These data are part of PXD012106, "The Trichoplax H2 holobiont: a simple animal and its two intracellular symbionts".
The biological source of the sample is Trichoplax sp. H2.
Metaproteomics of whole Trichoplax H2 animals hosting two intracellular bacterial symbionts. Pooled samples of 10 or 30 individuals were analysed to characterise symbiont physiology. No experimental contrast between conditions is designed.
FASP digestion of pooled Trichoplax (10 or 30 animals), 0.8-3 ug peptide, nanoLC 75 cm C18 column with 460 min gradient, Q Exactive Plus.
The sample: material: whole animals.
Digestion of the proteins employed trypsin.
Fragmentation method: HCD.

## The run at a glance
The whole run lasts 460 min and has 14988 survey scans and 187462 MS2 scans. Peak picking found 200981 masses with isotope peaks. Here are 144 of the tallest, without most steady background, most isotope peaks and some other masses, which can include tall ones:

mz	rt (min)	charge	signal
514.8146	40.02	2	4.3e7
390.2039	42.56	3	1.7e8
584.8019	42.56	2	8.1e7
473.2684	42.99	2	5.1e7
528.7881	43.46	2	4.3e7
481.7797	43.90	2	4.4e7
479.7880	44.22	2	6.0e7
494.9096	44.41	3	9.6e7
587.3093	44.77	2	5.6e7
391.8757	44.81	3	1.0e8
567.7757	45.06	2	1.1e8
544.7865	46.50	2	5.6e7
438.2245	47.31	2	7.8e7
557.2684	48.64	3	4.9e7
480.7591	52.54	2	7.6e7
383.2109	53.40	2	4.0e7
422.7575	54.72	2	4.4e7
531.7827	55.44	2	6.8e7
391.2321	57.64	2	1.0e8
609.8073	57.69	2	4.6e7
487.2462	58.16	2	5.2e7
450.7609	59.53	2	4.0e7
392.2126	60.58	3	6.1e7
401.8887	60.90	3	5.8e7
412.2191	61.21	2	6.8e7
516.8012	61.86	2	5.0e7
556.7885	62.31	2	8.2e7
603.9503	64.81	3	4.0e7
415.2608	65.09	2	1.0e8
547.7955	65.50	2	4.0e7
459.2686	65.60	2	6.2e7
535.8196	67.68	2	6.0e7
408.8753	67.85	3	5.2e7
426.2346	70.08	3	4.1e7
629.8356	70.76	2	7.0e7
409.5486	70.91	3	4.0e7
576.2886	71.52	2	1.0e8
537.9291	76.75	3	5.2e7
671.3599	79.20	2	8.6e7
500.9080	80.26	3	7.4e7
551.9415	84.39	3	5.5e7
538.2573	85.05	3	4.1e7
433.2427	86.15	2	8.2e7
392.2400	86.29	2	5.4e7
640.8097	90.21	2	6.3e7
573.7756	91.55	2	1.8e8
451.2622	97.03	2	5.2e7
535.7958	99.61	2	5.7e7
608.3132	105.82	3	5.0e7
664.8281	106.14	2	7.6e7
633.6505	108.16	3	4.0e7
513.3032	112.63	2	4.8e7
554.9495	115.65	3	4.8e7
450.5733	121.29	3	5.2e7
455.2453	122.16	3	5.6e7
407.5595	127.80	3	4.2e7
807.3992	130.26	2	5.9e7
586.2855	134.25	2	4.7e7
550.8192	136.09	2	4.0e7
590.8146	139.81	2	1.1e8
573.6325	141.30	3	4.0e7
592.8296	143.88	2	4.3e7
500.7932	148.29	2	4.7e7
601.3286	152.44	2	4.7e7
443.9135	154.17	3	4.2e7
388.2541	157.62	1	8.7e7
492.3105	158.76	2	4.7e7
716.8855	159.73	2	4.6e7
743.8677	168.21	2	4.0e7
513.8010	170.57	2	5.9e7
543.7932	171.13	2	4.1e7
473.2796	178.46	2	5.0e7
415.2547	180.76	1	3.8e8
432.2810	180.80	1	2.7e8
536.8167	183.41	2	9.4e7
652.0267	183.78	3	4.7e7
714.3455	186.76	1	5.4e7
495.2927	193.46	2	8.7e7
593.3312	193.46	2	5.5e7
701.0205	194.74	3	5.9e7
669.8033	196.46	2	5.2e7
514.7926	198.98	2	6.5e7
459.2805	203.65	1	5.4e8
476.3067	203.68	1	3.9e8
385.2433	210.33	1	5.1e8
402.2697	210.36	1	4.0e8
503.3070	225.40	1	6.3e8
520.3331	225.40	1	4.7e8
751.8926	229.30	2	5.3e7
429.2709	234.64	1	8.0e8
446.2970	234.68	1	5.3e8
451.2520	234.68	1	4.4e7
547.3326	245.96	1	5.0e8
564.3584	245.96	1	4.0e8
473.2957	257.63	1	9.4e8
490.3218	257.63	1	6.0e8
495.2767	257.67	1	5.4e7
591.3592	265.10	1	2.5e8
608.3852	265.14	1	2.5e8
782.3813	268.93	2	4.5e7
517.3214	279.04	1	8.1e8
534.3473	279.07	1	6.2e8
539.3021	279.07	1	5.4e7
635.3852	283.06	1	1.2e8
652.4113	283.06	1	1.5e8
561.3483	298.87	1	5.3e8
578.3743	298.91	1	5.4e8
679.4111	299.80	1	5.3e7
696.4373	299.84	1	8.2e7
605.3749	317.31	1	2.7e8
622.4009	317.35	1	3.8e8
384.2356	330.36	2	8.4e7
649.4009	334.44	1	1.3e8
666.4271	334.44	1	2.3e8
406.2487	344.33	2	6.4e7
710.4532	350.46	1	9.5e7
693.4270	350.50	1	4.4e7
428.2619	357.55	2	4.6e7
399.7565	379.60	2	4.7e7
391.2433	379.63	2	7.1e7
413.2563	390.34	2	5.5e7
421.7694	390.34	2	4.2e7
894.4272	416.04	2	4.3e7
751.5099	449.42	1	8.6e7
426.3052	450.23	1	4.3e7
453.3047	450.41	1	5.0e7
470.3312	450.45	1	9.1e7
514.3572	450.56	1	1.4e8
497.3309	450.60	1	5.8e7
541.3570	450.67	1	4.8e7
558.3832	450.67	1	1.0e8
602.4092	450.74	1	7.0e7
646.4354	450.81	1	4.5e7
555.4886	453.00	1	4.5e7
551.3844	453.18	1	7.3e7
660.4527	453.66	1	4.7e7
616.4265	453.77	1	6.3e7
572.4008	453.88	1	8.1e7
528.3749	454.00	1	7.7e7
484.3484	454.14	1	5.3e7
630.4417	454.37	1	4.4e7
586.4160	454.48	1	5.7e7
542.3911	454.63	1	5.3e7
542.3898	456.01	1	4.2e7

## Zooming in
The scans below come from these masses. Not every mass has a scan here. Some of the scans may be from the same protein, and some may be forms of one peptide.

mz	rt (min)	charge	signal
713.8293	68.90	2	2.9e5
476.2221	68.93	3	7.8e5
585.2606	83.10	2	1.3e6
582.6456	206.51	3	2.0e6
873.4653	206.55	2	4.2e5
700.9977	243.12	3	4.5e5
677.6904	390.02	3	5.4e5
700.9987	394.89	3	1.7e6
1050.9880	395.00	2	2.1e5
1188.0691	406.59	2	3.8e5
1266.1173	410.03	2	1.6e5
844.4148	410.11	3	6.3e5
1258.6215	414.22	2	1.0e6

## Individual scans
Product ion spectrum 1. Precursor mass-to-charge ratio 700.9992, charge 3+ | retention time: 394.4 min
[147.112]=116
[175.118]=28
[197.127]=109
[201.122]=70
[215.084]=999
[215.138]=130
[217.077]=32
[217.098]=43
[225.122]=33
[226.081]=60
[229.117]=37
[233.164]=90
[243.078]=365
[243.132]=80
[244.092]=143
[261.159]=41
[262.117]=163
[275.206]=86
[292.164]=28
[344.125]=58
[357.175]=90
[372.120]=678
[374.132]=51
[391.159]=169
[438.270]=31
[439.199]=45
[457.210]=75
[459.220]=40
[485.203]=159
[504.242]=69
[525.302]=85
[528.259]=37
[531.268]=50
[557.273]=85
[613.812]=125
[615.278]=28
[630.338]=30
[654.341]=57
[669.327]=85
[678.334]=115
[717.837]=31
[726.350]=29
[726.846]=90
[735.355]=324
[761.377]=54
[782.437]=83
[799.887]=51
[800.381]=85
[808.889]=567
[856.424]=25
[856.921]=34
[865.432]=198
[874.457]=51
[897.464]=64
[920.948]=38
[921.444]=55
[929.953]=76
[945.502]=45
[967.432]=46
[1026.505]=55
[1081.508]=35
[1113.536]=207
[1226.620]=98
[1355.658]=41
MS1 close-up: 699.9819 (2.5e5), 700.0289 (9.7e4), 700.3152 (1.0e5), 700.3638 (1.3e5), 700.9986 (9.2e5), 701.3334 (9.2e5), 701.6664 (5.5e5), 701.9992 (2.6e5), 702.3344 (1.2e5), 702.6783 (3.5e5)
Peak assignments: 147.112 y1 | 275.206 y2 | 438.270 y3 | 525.302 y4 | 654.341 y5 | 782.437 y6 | 897.464 y7 | 1026.505 y8 | 1113.536 y9 | 557.273 y9^2 | 1226.620 y10 | 613.812 y10^2 | 1355.658 y11 | 678.334 y11^2 | 735.355 y12^2 | 808.889 y13^2 | 865.432 y14^2 | 929.953 y15^2 | 243.078 b2 | 372.120 b3 | 485.203 b4 | 669.327 y11-H2O^2 | 726.350 y12-H2O^2 | 726.846 y12-NH3^2 | 799.887 y13-H2O^2 | 800.381 y13-NH3^2 | 856.424 y14-H2O^2 | 856.921 y14-NH3^2 | 920.948 y15-H2O^2 | 921.444 y15-NH3^2 | 215.084 a2 | 344.125 a3 | 457.210 a4 | 201.122 LS internal | 215.138 EL-CO internal | 225.122 EL-H2O internal | 226.081 NE-H2O internal | 229.117 VE internal | 233.164 LF-CO internal | 243.132 EL internal | 244.092 NE internal | 261.159 LF internal | 262.117 FN internal | 292.164 YK internal | 357.175 NEL internal | 391.159 FNE internal | 504.242 ELFN internal
Match: C(+39.99)VELFNELSEDKESYKK (75%)

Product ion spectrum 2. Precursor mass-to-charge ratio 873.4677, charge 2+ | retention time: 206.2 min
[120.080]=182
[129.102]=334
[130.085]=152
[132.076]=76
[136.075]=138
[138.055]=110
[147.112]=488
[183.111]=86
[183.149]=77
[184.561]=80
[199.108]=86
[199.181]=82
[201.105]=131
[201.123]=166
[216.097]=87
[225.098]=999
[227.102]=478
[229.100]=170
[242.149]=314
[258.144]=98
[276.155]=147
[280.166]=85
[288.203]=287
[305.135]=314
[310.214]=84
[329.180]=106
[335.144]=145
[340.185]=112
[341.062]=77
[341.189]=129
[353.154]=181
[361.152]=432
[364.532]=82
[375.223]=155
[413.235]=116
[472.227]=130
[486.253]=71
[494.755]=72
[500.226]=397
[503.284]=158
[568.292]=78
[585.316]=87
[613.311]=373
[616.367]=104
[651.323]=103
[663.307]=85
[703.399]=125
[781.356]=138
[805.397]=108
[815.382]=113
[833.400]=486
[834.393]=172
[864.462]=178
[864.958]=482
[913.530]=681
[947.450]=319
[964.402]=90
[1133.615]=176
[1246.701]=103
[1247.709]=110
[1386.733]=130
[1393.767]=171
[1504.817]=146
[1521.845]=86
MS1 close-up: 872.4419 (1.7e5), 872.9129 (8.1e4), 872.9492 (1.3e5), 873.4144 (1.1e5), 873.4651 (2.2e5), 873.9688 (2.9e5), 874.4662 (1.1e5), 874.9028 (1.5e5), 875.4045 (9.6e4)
Peak assignments: 147.112 y1 | 276.155 y2 | 375.223 y3 | 503.284 y4 | 616.367 y5 | 703.399 y6 | 913.530 y8 | 1133.615 y10 | 1246.701 y11 | 1393.767 y12 | 1521.845 y13 | 225.098 b2 | 353.154 b3 | 500.226 b4 | 613.311 b5 | 833.400 b7 | 129.102 y1-H2O | 130.085 y1-NH3 | 258.144 y2-H2O | 486.253 y4-NH3 | 1504.817 y13-NH3 | 335.144 b3-H2O | 815.382 b7-H2O | 472.227 a4 | 585.316 a5 | 805.397 a7 | 864.462 precursor-H2O^2 | 864.958 precursor-NH3^2 | 183.111 IS-H2O internal | 201.123 IS internal | 216.097 SQ internal | 242.149 LQ internal | 329.180 SLQ internal | 120.080 F immonium | 136.075 Y immonium | 1247.709 y11+i
Match: HSQFIGYPISLQVEK (99%)

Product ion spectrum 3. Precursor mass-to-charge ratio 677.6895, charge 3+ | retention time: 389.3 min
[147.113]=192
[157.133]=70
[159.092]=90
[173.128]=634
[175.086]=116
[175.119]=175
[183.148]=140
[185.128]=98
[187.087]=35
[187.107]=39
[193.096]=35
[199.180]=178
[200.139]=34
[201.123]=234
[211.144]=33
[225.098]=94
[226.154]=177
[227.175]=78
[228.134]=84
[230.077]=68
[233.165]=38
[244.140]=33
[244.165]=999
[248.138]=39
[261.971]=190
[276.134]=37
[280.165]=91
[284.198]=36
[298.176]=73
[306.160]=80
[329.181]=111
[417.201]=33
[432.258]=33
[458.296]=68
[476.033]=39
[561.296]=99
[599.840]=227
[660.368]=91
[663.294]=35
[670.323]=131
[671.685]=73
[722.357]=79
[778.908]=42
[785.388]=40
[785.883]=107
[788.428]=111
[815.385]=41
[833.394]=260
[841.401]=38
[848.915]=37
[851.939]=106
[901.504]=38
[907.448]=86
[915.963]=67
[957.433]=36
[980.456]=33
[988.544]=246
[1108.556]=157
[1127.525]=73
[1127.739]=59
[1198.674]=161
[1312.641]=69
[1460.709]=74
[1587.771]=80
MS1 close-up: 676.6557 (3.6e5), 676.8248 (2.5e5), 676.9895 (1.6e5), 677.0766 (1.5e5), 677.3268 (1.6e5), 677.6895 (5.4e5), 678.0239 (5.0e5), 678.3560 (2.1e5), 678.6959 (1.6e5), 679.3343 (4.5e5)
Relative to scan 2, this peptide measures about 285.13 Da heavier. The peaks in common include scan 2's b2 and b7. Shifted by that mass: that scan's y4 to 788.428 (y6 here), y5 to 901.504 (y7 here), y6 to 988.544 (y8 here), y8 to 1198.674 (y10 here).
Peak assignments: 175.119 y1 | 432.258 y3 | 561.296 y4 | 660.368 y5 | 788.428 y6 | 901.504 y7 | 988.544 y8 | 1198.674 y10 | 599.840 y10^2 | 225.098 b2 | 670.323 b6 | 833.394 b7 | 417.201 b7^2 | 815.385 b7-H2O | 671.685 precursor-H2O^3 | 280.165 PIS-H2O internal | 298.176 PIS internal | 329.181 SLQ internal
Match: HSQFIGYPISLQVEKER (90%)

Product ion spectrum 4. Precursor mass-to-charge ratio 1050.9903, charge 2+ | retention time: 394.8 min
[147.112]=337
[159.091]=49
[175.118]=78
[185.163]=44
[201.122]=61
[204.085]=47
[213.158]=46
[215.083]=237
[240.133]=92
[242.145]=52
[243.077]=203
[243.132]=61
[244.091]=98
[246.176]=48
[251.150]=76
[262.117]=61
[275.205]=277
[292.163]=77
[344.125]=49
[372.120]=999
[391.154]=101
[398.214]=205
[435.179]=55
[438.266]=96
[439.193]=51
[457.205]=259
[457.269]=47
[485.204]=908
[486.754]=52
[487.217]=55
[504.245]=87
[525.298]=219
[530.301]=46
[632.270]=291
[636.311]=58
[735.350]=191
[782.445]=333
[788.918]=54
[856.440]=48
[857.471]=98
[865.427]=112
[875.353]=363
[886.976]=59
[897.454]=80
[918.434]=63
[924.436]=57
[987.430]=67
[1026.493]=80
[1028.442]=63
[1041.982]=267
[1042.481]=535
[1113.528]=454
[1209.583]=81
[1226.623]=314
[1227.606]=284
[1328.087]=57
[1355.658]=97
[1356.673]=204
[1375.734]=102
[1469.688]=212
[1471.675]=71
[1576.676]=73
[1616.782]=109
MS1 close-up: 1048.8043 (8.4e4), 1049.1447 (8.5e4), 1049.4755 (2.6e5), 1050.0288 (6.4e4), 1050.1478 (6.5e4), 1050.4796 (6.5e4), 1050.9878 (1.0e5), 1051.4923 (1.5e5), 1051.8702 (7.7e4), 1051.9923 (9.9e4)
Peak assignments: 147.112 y1 | 275.205 y2 | 438.266 y3 | 525.298 y4 | 782.445 y6 | 897.454 y7 | 1026.493 y8 | 1113.528 y9 | 1226.623 y10 | 1355.658 y11 | 1469.688 y12 | 735.350 y12^2 | 1616.782 y13 | 865.427 y14^2 | 243.077 b2 | 372.120 b3 | 485.204 b4 | 632.270 b5 | 875.353 b7 | 1576.676 b13 | 1209.583 y10-NH3 | 215.083 a2 | 344.125 a3 | 457.205 a4 | 1041.982 precursor-H2O^2 | 1042.481 precursor-NH3^2 | 201.122 LS internal | 243.132 EL internal | 244.091 NE internal | 262.117 FN internal | 292.163 YK internal | 504.245 ELFN internal
Match: C(+39.99)VELFNELSEDKESYKK (75%)

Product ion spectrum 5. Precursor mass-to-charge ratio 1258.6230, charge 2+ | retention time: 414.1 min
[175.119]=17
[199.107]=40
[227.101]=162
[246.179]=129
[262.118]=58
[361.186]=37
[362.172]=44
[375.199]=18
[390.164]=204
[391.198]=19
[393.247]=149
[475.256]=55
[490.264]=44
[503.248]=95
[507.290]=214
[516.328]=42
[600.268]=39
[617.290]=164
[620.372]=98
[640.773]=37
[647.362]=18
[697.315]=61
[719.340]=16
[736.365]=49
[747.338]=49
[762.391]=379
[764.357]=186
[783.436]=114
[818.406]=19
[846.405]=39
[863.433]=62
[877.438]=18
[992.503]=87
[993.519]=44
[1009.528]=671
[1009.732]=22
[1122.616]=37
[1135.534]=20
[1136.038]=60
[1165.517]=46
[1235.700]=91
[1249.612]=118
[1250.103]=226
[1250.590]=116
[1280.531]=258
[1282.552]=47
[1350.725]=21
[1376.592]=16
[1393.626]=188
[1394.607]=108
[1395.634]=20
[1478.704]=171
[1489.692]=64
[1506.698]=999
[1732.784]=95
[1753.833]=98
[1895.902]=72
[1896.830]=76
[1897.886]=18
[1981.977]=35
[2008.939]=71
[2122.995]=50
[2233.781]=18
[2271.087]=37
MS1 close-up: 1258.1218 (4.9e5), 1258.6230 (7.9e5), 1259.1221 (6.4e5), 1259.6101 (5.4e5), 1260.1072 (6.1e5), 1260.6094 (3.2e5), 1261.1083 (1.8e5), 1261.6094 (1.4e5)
Peak assignments: 246.179 y2 | 393.247 y3 | 507.290 y4 | 620.372 y5 | 783.436 y6 | 1009.528 y8 | 1122.616 y9 | 1235.700 y10 | 1350.725 y11 | 1753.833 y14 | 516.328 b4 | 647.362 b5 | 762.391 b6 | 1165.517 b9 | 1280.531 b10 | 640.773 b10^2 | 1393.626 b11 | 697.315 b11^2 | 1506.698 b12 | 1732.784 b14 | 2008.939 b16 | 2122.995 b17 | 1135.534 b18^2 | 490.264 y4-NH3 | 992.503 y8-NH3 | 1376.592 b11-NH3 | 1489.692 b12-NH3 | 1478.704 a12 | 1249.612 precursor-NH3^2 | 199.107 PE-CO internal | 227.101 PE internal | 262.118 NF internal | 361.186 NFV internal | 375.199 LNF internal | 390.164 PEY internal | 391.198 YLN internal | 503.248 IPEY internal | 617.290 PEYLN internal | 764.357 PEYLNF internal | 1136.038 b18^2+i | 1250.103 precursor-NH3^2+i
Match: RVFIMDNC(+57.02)EDLIPEYLNFVK at M+1 (99%)

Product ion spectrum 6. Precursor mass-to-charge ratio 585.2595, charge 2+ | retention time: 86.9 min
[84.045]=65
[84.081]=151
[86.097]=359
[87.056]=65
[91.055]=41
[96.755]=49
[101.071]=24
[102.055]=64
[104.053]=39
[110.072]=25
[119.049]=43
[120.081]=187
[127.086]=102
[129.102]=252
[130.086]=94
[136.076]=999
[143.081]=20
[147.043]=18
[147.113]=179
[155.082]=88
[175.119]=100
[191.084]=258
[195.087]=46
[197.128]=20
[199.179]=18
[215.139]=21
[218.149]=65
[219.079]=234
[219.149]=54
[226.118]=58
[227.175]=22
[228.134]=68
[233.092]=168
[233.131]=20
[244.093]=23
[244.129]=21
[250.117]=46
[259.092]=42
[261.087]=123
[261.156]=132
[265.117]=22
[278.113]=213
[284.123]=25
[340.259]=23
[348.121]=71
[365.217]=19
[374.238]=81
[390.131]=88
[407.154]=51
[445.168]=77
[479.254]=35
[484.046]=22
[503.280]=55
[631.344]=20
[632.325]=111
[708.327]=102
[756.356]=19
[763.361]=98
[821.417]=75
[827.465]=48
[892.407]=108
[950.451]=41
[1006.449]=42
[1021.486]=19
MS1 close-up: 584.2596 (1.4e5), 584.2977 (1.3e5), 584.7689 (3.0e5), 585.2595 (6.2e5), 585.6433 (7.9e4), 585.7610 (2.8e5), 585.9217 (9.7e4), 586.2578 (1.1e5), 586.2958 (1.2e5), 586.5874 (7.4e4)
Peak assignments: 147.113 y1 | 261.156 y2 | 374.238 y3 | 503.280 y4 | 632.325 y5 | 763.361 y6 | 892.407 y7 | 1006.449 y8 | 278.113 b2 | 407.154 b3 | 129.102 y1-H2O | 130.086 y1-NH3 | 244.129 y2-NH3 | 261.087 b2-NH3 | 390.131 b3-NH3 | 250.117 a2 | 228.134 LN internal | 244.093 NE internal | 259.092 EE internal | 84.045 E-H2O immonium | 84.081 K-NH3 immonium | 86.097 L/I immonium | 87.056 N immonium | 102.055 E immonium | 104.053 M immonium | 136.076 Y immonium
Match: YNEMEELNK (99%)

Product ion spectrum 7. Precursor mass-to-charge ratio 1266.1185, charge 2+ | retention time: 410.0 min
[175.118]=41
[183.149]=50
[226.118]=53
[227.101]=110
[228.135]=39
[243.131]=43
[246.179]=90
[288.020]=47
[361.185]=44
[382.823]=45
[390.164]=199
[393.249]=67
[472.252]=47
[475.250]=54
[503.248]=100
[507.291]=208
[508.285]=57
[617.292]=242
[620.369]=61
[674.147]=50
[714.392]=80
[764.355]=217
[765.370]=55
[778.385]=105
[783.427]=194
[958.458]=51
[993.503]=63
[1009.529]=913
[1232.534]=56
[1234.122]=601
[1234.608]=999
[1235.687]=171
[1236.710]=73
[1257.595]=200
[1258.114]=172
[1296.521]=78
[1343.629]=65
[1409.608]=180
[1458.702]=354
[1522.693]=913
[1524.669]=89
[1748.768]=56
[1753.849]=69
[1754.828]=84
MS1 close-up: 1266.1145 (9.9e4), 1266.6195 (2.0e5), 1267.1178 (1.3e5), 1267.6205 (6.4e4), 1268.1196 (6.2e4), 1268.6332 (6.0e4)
Peak assignments: 246.179 y2 | 393.249 y3 | 507.291 y4 | 620.369 y5 | 783.427 y6 | 1009.529 y8 | 1235.687 y10 | 1753.849 y14 | 778.385 b6 | 1296.521 b10 | 1409.608 b11 | 1522.693 b12 | 1748.768 b14 | 714.392 b6-CH4SO | 1232.534 b10-CH4SO | 1458.702 b12-CH4SO | 1257.595 precursor-NH3^2 | 227.101 PE internal | 228.135 LN internal | 361.185 NFV internal | 390.164 PEY internal | 503.248 IPEY internal | 617.292 PEYLN internal | 764.355 PEYLNF internal
Match: RVFIM(+15.99)DNC(+57.02)EDLIPEYLNFVK (90%)

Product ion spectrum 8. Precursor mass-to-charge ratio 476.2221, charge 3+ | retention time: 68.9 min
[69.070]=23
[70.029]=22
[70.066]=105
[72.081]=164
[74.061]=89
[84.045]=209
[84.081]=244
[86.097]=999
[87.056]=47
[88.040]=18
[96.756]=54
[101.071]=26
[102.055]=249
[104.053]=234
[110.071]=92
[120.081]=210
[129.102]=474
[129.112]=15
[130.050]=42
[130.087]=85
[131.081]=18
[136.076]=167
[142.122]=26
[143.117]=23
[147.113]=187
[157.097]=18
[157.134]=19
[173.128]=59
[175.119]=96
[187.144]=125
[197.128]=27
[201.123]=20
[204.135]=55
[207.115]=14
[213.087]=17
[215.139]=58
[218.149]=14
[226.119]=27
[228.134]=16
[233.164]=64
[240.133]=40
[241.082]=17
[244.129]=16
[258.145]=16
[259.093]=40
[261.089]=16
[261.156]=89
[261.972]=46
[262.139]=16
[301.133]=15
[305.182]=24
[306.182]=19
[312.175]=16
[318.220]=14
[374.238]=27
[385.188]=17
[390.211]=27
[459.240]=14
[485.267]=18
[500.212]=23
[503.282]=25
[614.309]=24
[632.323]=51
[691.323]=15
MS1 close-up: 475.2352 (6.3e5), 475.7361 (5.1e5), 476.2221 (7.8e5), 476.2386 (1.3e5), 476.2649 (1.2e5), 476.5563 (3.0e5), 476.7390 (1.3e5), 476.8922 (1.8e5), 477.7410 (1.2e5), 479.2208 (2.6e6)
Compared with scan 6, the neutral mass is about 257.14 Da heavier. Recurring here: scan 6's y1, y2, y3, y4 and y5.
Peak assignments: 147.113 y1 | 74.061 y1^2 | 261.156 y2 | 131.081 y2^2 | 374.238 y3 | 503.282 y4 | 632.323 y5 | 258.145 b2 | 129.102 y1-H2O | 130.087 y1-NH3 | 244.129 y2-NH3 | 485.267 y4-H2O | 614.309 y5-H2O | 240.133 b2-H2O | 102.055 a1 | 228.134 LN internal | 241.082 EE-H2O internal | 259.093 EE internal | 261.089 EM internal | 84.045 E-H2O immonium | 84.081 K-NH3 immonium | 86.097 L/I immonium | 87.056 N immonium | 104.053 M immonium | 136.076 Y immonium
Match: EKYNEMEELNK (99%)

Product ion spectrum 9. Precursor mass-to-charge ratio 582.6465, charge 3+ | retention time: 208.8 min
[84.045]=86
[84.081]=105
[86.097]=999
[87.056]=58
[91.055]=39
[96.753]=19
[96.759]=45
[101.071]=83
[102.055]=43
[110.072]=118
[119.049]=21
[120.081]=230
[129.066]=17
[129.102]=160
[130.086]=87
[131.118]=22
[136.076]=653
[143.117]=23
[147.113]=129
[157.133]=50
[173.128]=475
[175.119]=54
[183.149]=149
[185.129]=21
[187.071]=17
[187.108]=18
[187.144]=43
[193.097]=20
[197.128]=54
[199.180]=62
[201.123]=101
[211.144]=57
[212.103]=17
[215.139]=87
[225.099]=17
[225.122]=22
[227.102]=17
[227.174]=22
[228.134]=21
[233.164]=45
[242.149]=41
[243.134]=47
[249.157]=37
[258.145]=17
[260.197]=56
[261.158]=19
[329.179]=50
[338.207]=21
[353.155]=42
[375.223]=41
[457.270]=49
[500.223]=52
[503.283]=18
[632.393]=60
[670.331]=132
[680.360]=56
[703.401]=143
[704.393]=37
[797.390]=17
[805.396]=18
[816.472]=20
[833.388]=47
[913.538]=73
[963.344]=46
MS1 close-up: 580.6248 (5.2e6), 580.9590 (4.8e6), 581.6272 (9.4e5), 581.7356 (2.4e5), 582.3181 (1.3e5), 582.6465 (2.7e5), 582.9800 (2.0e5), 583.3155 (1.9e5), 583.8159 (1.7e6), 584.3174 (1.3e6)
Same neutral mass as scan 2, at another charge, but 3 min later. Shared peaks include that scan's b3, b4, b7, y1, y3, y4, y6 and y8.
Peak assignments: 147.113 y1 | 375.223 y3 | 503.283 y4 | 703.401 y6 | 816.472 y7 | 913.538 y8 | 457.270 y8^2 | 225.099 b2 | 353.155 b3 | 500.223 b4 | 670.331 b6 | 833.388 b7 | 129.102 y1-H2O | 130.086 y1-NH3 | 258.145 y2-H2O | 805.396 a7 | 173.128 IS-CO internal | 183.149 PI-CO internal | 201.123 IS internal | 211.144 PI internal | 228.134 QV internal | 233.164 FI-CO internal | 242.149 LQ internal | 261.158 FI internal | 329.179 SLQ internal | 84.045 E-H2O immonium | 84.081 K-NH3 immonium | 86.097 L/I immonium | 101.071 Q immonium | 102.055 E immonium | 110.072 H immonium | 120.081 F immonium | 136.076 Y immonium
Match: HSQFIGYPISLQVEK (99%)

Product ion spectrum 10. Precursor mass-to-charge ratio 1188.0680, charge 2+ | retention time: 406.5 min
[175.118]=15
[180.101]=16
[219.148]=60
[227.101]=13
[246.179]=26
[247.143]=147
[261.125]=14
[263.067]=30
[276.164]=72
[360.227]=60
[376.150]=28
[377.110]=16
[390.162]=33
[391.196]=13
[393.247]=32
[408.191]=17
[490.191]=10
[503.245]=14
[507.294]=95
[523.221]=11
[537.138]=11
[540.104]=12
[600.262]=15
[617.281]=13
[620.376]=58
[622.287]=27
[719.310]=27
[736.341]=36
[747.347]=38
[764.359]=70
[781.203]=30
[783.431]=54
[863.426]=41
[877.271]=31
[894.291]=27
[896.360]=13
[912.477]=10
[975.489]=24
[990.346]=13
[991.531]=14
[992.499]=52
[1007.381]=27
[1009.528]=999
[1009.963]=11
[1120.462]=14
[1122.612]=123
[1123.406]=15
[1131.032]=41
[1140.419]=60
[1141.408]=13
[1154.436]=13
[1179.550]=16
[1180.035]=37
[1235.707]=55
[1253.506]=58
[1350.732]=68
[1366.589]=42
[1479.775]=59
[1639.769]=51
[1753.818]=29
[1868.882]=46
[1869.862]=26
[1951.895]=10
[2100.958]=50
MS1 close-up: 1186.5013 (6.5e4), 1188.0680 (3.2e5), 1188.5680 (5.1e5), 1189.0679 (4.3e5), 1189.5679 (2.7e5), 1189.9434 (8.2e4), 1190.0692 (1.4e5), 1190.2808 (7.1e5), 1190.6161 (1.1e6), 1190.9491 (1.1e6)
Against scan 7, the neutral mass is about 156.10 Da lighter. The peaks in common include scan 7's y2, y3, y4, y5, y6, y8, y10 and y14. Moved by the same mass: that scan's b6 to 622.287 (b5 here), b10 to 1140.419 (b9 here), b11 to 1253.506 (b10 here), b12 to 1366.589 (b11 here).
Peak assignments: 246.179 y2 | 393.247 y3 | 507.294 y4 | 620.376 y5 | 783.431 y6 | 912.477 y7 | 1009.528 y8 | 1122.612 y9 | 1235.707 y10 | 1350.732 y11 | 1479.775 y12 | 1639.769 y13 | 1753.818 y14 | 1868.882 y15 | 247.143 b2 | 360.227 b3 | 622.287 b5 | 736.341 b6 | 896.360 b7 | 1140.419 b9 | 1253.506 b10 | 1366.589 b11 | 991.531 y8-H2O | 992.499 y8-NH3 | 1951.895 y16-CH4SO | 719.310 b6-NH3 | 1007.381 b8-H2O | 1123.406 b9-NH3 | 219.148 a2 | 1179.550 precursor-NH3^2 | 227.101 PE internal | 261.125 IM(+15.99) internal | 263.067 M(+15.99)D internal | 376.150 IM(+15.99)D internal | 377.110 M(+15.99)DN internal | 390.162 PEY internal | 391.196 YLN internal | 408.191 FIM(+15.99) internal | 490.191 IM(+15.99)DN internal | 503.245 IPEY internal | 523.221 FIM(+15.99)D internal | 537.138 M(+15.99)DNC(+57.02) internal | 764.359 PEYLNF internal
Match: VFIM(+15.99)DNC(+57.02)EDLIPEYLNFVK (99%)

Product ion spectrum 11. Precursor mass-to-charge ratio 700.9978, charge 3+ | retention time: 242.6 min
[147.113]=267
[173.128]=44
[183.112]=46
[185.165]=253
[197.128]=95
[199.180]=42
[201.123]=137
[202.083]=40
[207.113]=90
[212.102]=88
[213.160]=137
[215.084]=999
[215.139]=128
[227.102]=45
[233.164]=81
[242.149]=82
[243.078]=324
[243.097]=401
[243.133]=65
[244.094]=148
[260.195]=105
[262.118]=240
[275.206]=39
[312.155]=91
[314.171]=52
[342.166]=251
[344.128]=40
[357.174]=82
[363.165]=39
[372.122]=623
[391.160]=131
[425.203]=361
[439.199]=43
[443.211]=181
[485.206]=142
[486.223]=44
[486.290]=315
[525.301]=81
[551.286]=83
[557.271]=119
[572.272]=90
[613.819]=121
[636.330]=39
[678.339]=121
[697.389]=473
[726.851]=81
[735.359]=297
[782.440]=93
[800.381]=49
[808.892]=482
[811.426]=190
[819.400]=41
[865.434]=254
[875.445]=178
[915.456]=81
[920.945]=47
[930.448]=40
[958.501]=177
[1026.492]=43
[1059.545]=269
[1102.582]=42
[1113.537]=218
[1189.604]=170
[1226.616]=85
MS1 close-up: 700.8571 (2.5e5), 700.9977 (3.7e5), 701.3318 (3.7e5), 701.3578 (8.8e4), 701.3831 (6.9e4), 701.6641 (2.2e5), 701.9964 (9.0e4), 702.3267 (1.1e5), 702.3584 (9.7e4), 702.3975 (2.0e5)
Peak assignments: 147.113 y1 | 275.206 y2 | 525.301 y4 | 782.440 y6 | 1113.537 y9 | 557.271 y9^2 | 1226.616 y10 | 613.819 y10^2 | 678.339 y11^2 | 735.359 y12^2 | 808.892 y13^2 | 865.434 y14^2 | 243.078 b2 | 372.122 b3 | 485.206 b4 | 636.330 y5-H2O | 726.851 y12-NH3^2 | 800.381 y13-NH3^2 | 920.945 y15-H2O^2 | 215.084 a2 | 344.128 a3 | 173.128 LS-CO internal | 183.112 LS-H2O internal | 201.123 LS internal | 215.139 EL-CO internal | 243.133 EL internal | 244.094 NE internal | 262.118 FN internal | 357.174 NEL internal | 391.160 FNE internal
Match: C(+39.99)VELFNELSEDKESYKK (75%)

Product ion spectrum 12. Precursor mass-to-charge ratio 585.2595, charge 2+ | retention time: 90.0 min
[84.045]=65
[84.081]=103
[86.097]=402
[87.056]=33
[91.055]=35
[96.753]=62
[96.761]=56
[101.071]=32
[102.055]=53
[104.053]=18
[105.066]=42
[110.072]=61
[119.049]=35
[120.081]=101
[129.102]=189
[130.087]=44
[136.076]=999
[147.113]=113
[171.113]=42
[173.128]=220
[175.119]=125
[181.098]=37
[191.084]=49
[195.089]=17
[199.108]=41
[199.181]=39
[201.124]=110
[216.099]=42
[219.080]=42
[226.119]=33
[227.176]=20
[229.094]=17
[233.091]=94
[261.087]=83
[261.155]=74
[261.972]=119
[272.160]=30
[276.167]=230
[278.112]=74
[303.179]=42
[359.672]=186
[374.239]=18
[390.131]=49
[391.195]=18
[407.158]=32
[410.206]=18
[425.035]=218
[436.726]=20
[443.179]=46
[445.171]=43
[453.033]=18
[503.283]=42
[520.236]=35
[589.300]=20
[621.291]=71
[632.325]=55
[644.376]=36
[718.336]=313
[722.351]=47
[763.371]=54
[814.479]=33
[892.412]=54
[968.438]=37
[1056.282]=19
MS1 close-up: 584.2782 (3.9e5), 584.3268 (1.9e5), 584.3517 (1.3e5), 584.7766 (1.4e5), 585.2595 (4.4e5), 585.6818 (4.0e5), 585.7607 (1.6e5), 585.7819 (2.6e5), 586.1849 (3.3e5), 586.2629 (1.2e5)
Same precursor as scan 6, but 3 min later. Shared peaks include scan 6's b3, y1, y2, y3, y4, y5, y6 and y7.
Peak assignments: 147.113 y1 | 261.155 y2 | 374.239 y3 | 503.283 y4 | 632.325 y5 | 763.371 y6 | 892.412 y7 | 278.112 b2 | 407.158 b3 | 129.102 y1-H2O | 130.087 y1-NH3 | 261.087 b2-NH3 | 390.131 b3-NH3 | 84.045 E-H2O immonium | 84.081 K-NH3 immonium | 86.097 L/I immonium | 87.056 N immonium | 102.055 E immonium | 104.053 M immonium | 136.076 Y immonium
Match: YNEMEELNK (99%)

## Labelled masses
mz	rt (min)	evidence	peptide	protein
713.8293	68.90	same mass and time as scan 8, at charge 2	EKYNEMEELNK	Hsp90 (B3S0J1)
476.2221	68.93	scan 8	EKYNEMEELNK	Hsp90 (B3S0J1)
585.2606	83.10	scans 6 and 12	YNEMEELNK	Hsp90 (B3S0J1)
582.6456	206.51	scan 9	HSQFIGYPISLQVEK	Hsp90 (B3S0J1)
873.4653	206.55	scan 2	HSQFIGYPISLQVEK	Hsp90 (B3S0J1)
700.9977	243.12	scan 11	C(+39.99)VELFNELSEDKESYKK (uncertain)	Hsp90 (B3S0J1), if the peptide is right
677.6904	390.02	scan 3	HSQFIGYPISLQVEKER	Hsp90 (B3S0J1)
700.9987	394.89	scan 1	C(+39.99)VELFNELSEDKESYKK (uncertain)	Hsp90 (B3S0J1), if the peptide is right
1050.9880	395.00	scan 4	C(+39.99)VELFNELSEDKESYKK (uncertain)	Hsp90 (B3S0J1), if the peptide is right
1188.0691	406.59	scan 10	VFIM(+15.99)DNC(+57.02)EDLIPEYLNFVK	Hsp90 (B3S0J1)
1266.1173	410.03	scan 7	RVFIM(+15.99)DNC(+57.02)EDLIPEYLNFVK	Hsp90 (B3S0J1)
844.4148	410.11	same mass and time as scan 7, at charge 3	RVFIM(+15.99)DNC(+57.02)EDLIPEYLNFVK	Hsp90 (B3S0J1)
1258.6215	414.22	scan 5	RVFIMDNC(+57.02)EDLIPEYLNFVK at M+1	Hsp90 (B3S0J1)

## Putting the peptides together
- Scans 2, 3, 5, 6, 7, 8, 9, 10 and 12: 6 peptides of Hsp90 (TRIADDRAFT_57068, B3S0J1, Trichoplax adhaerens). These scans cover residues 205-221, 274-284 and 359-378 of its 722 residues. Scans 1, 4 and 11 may belong here too.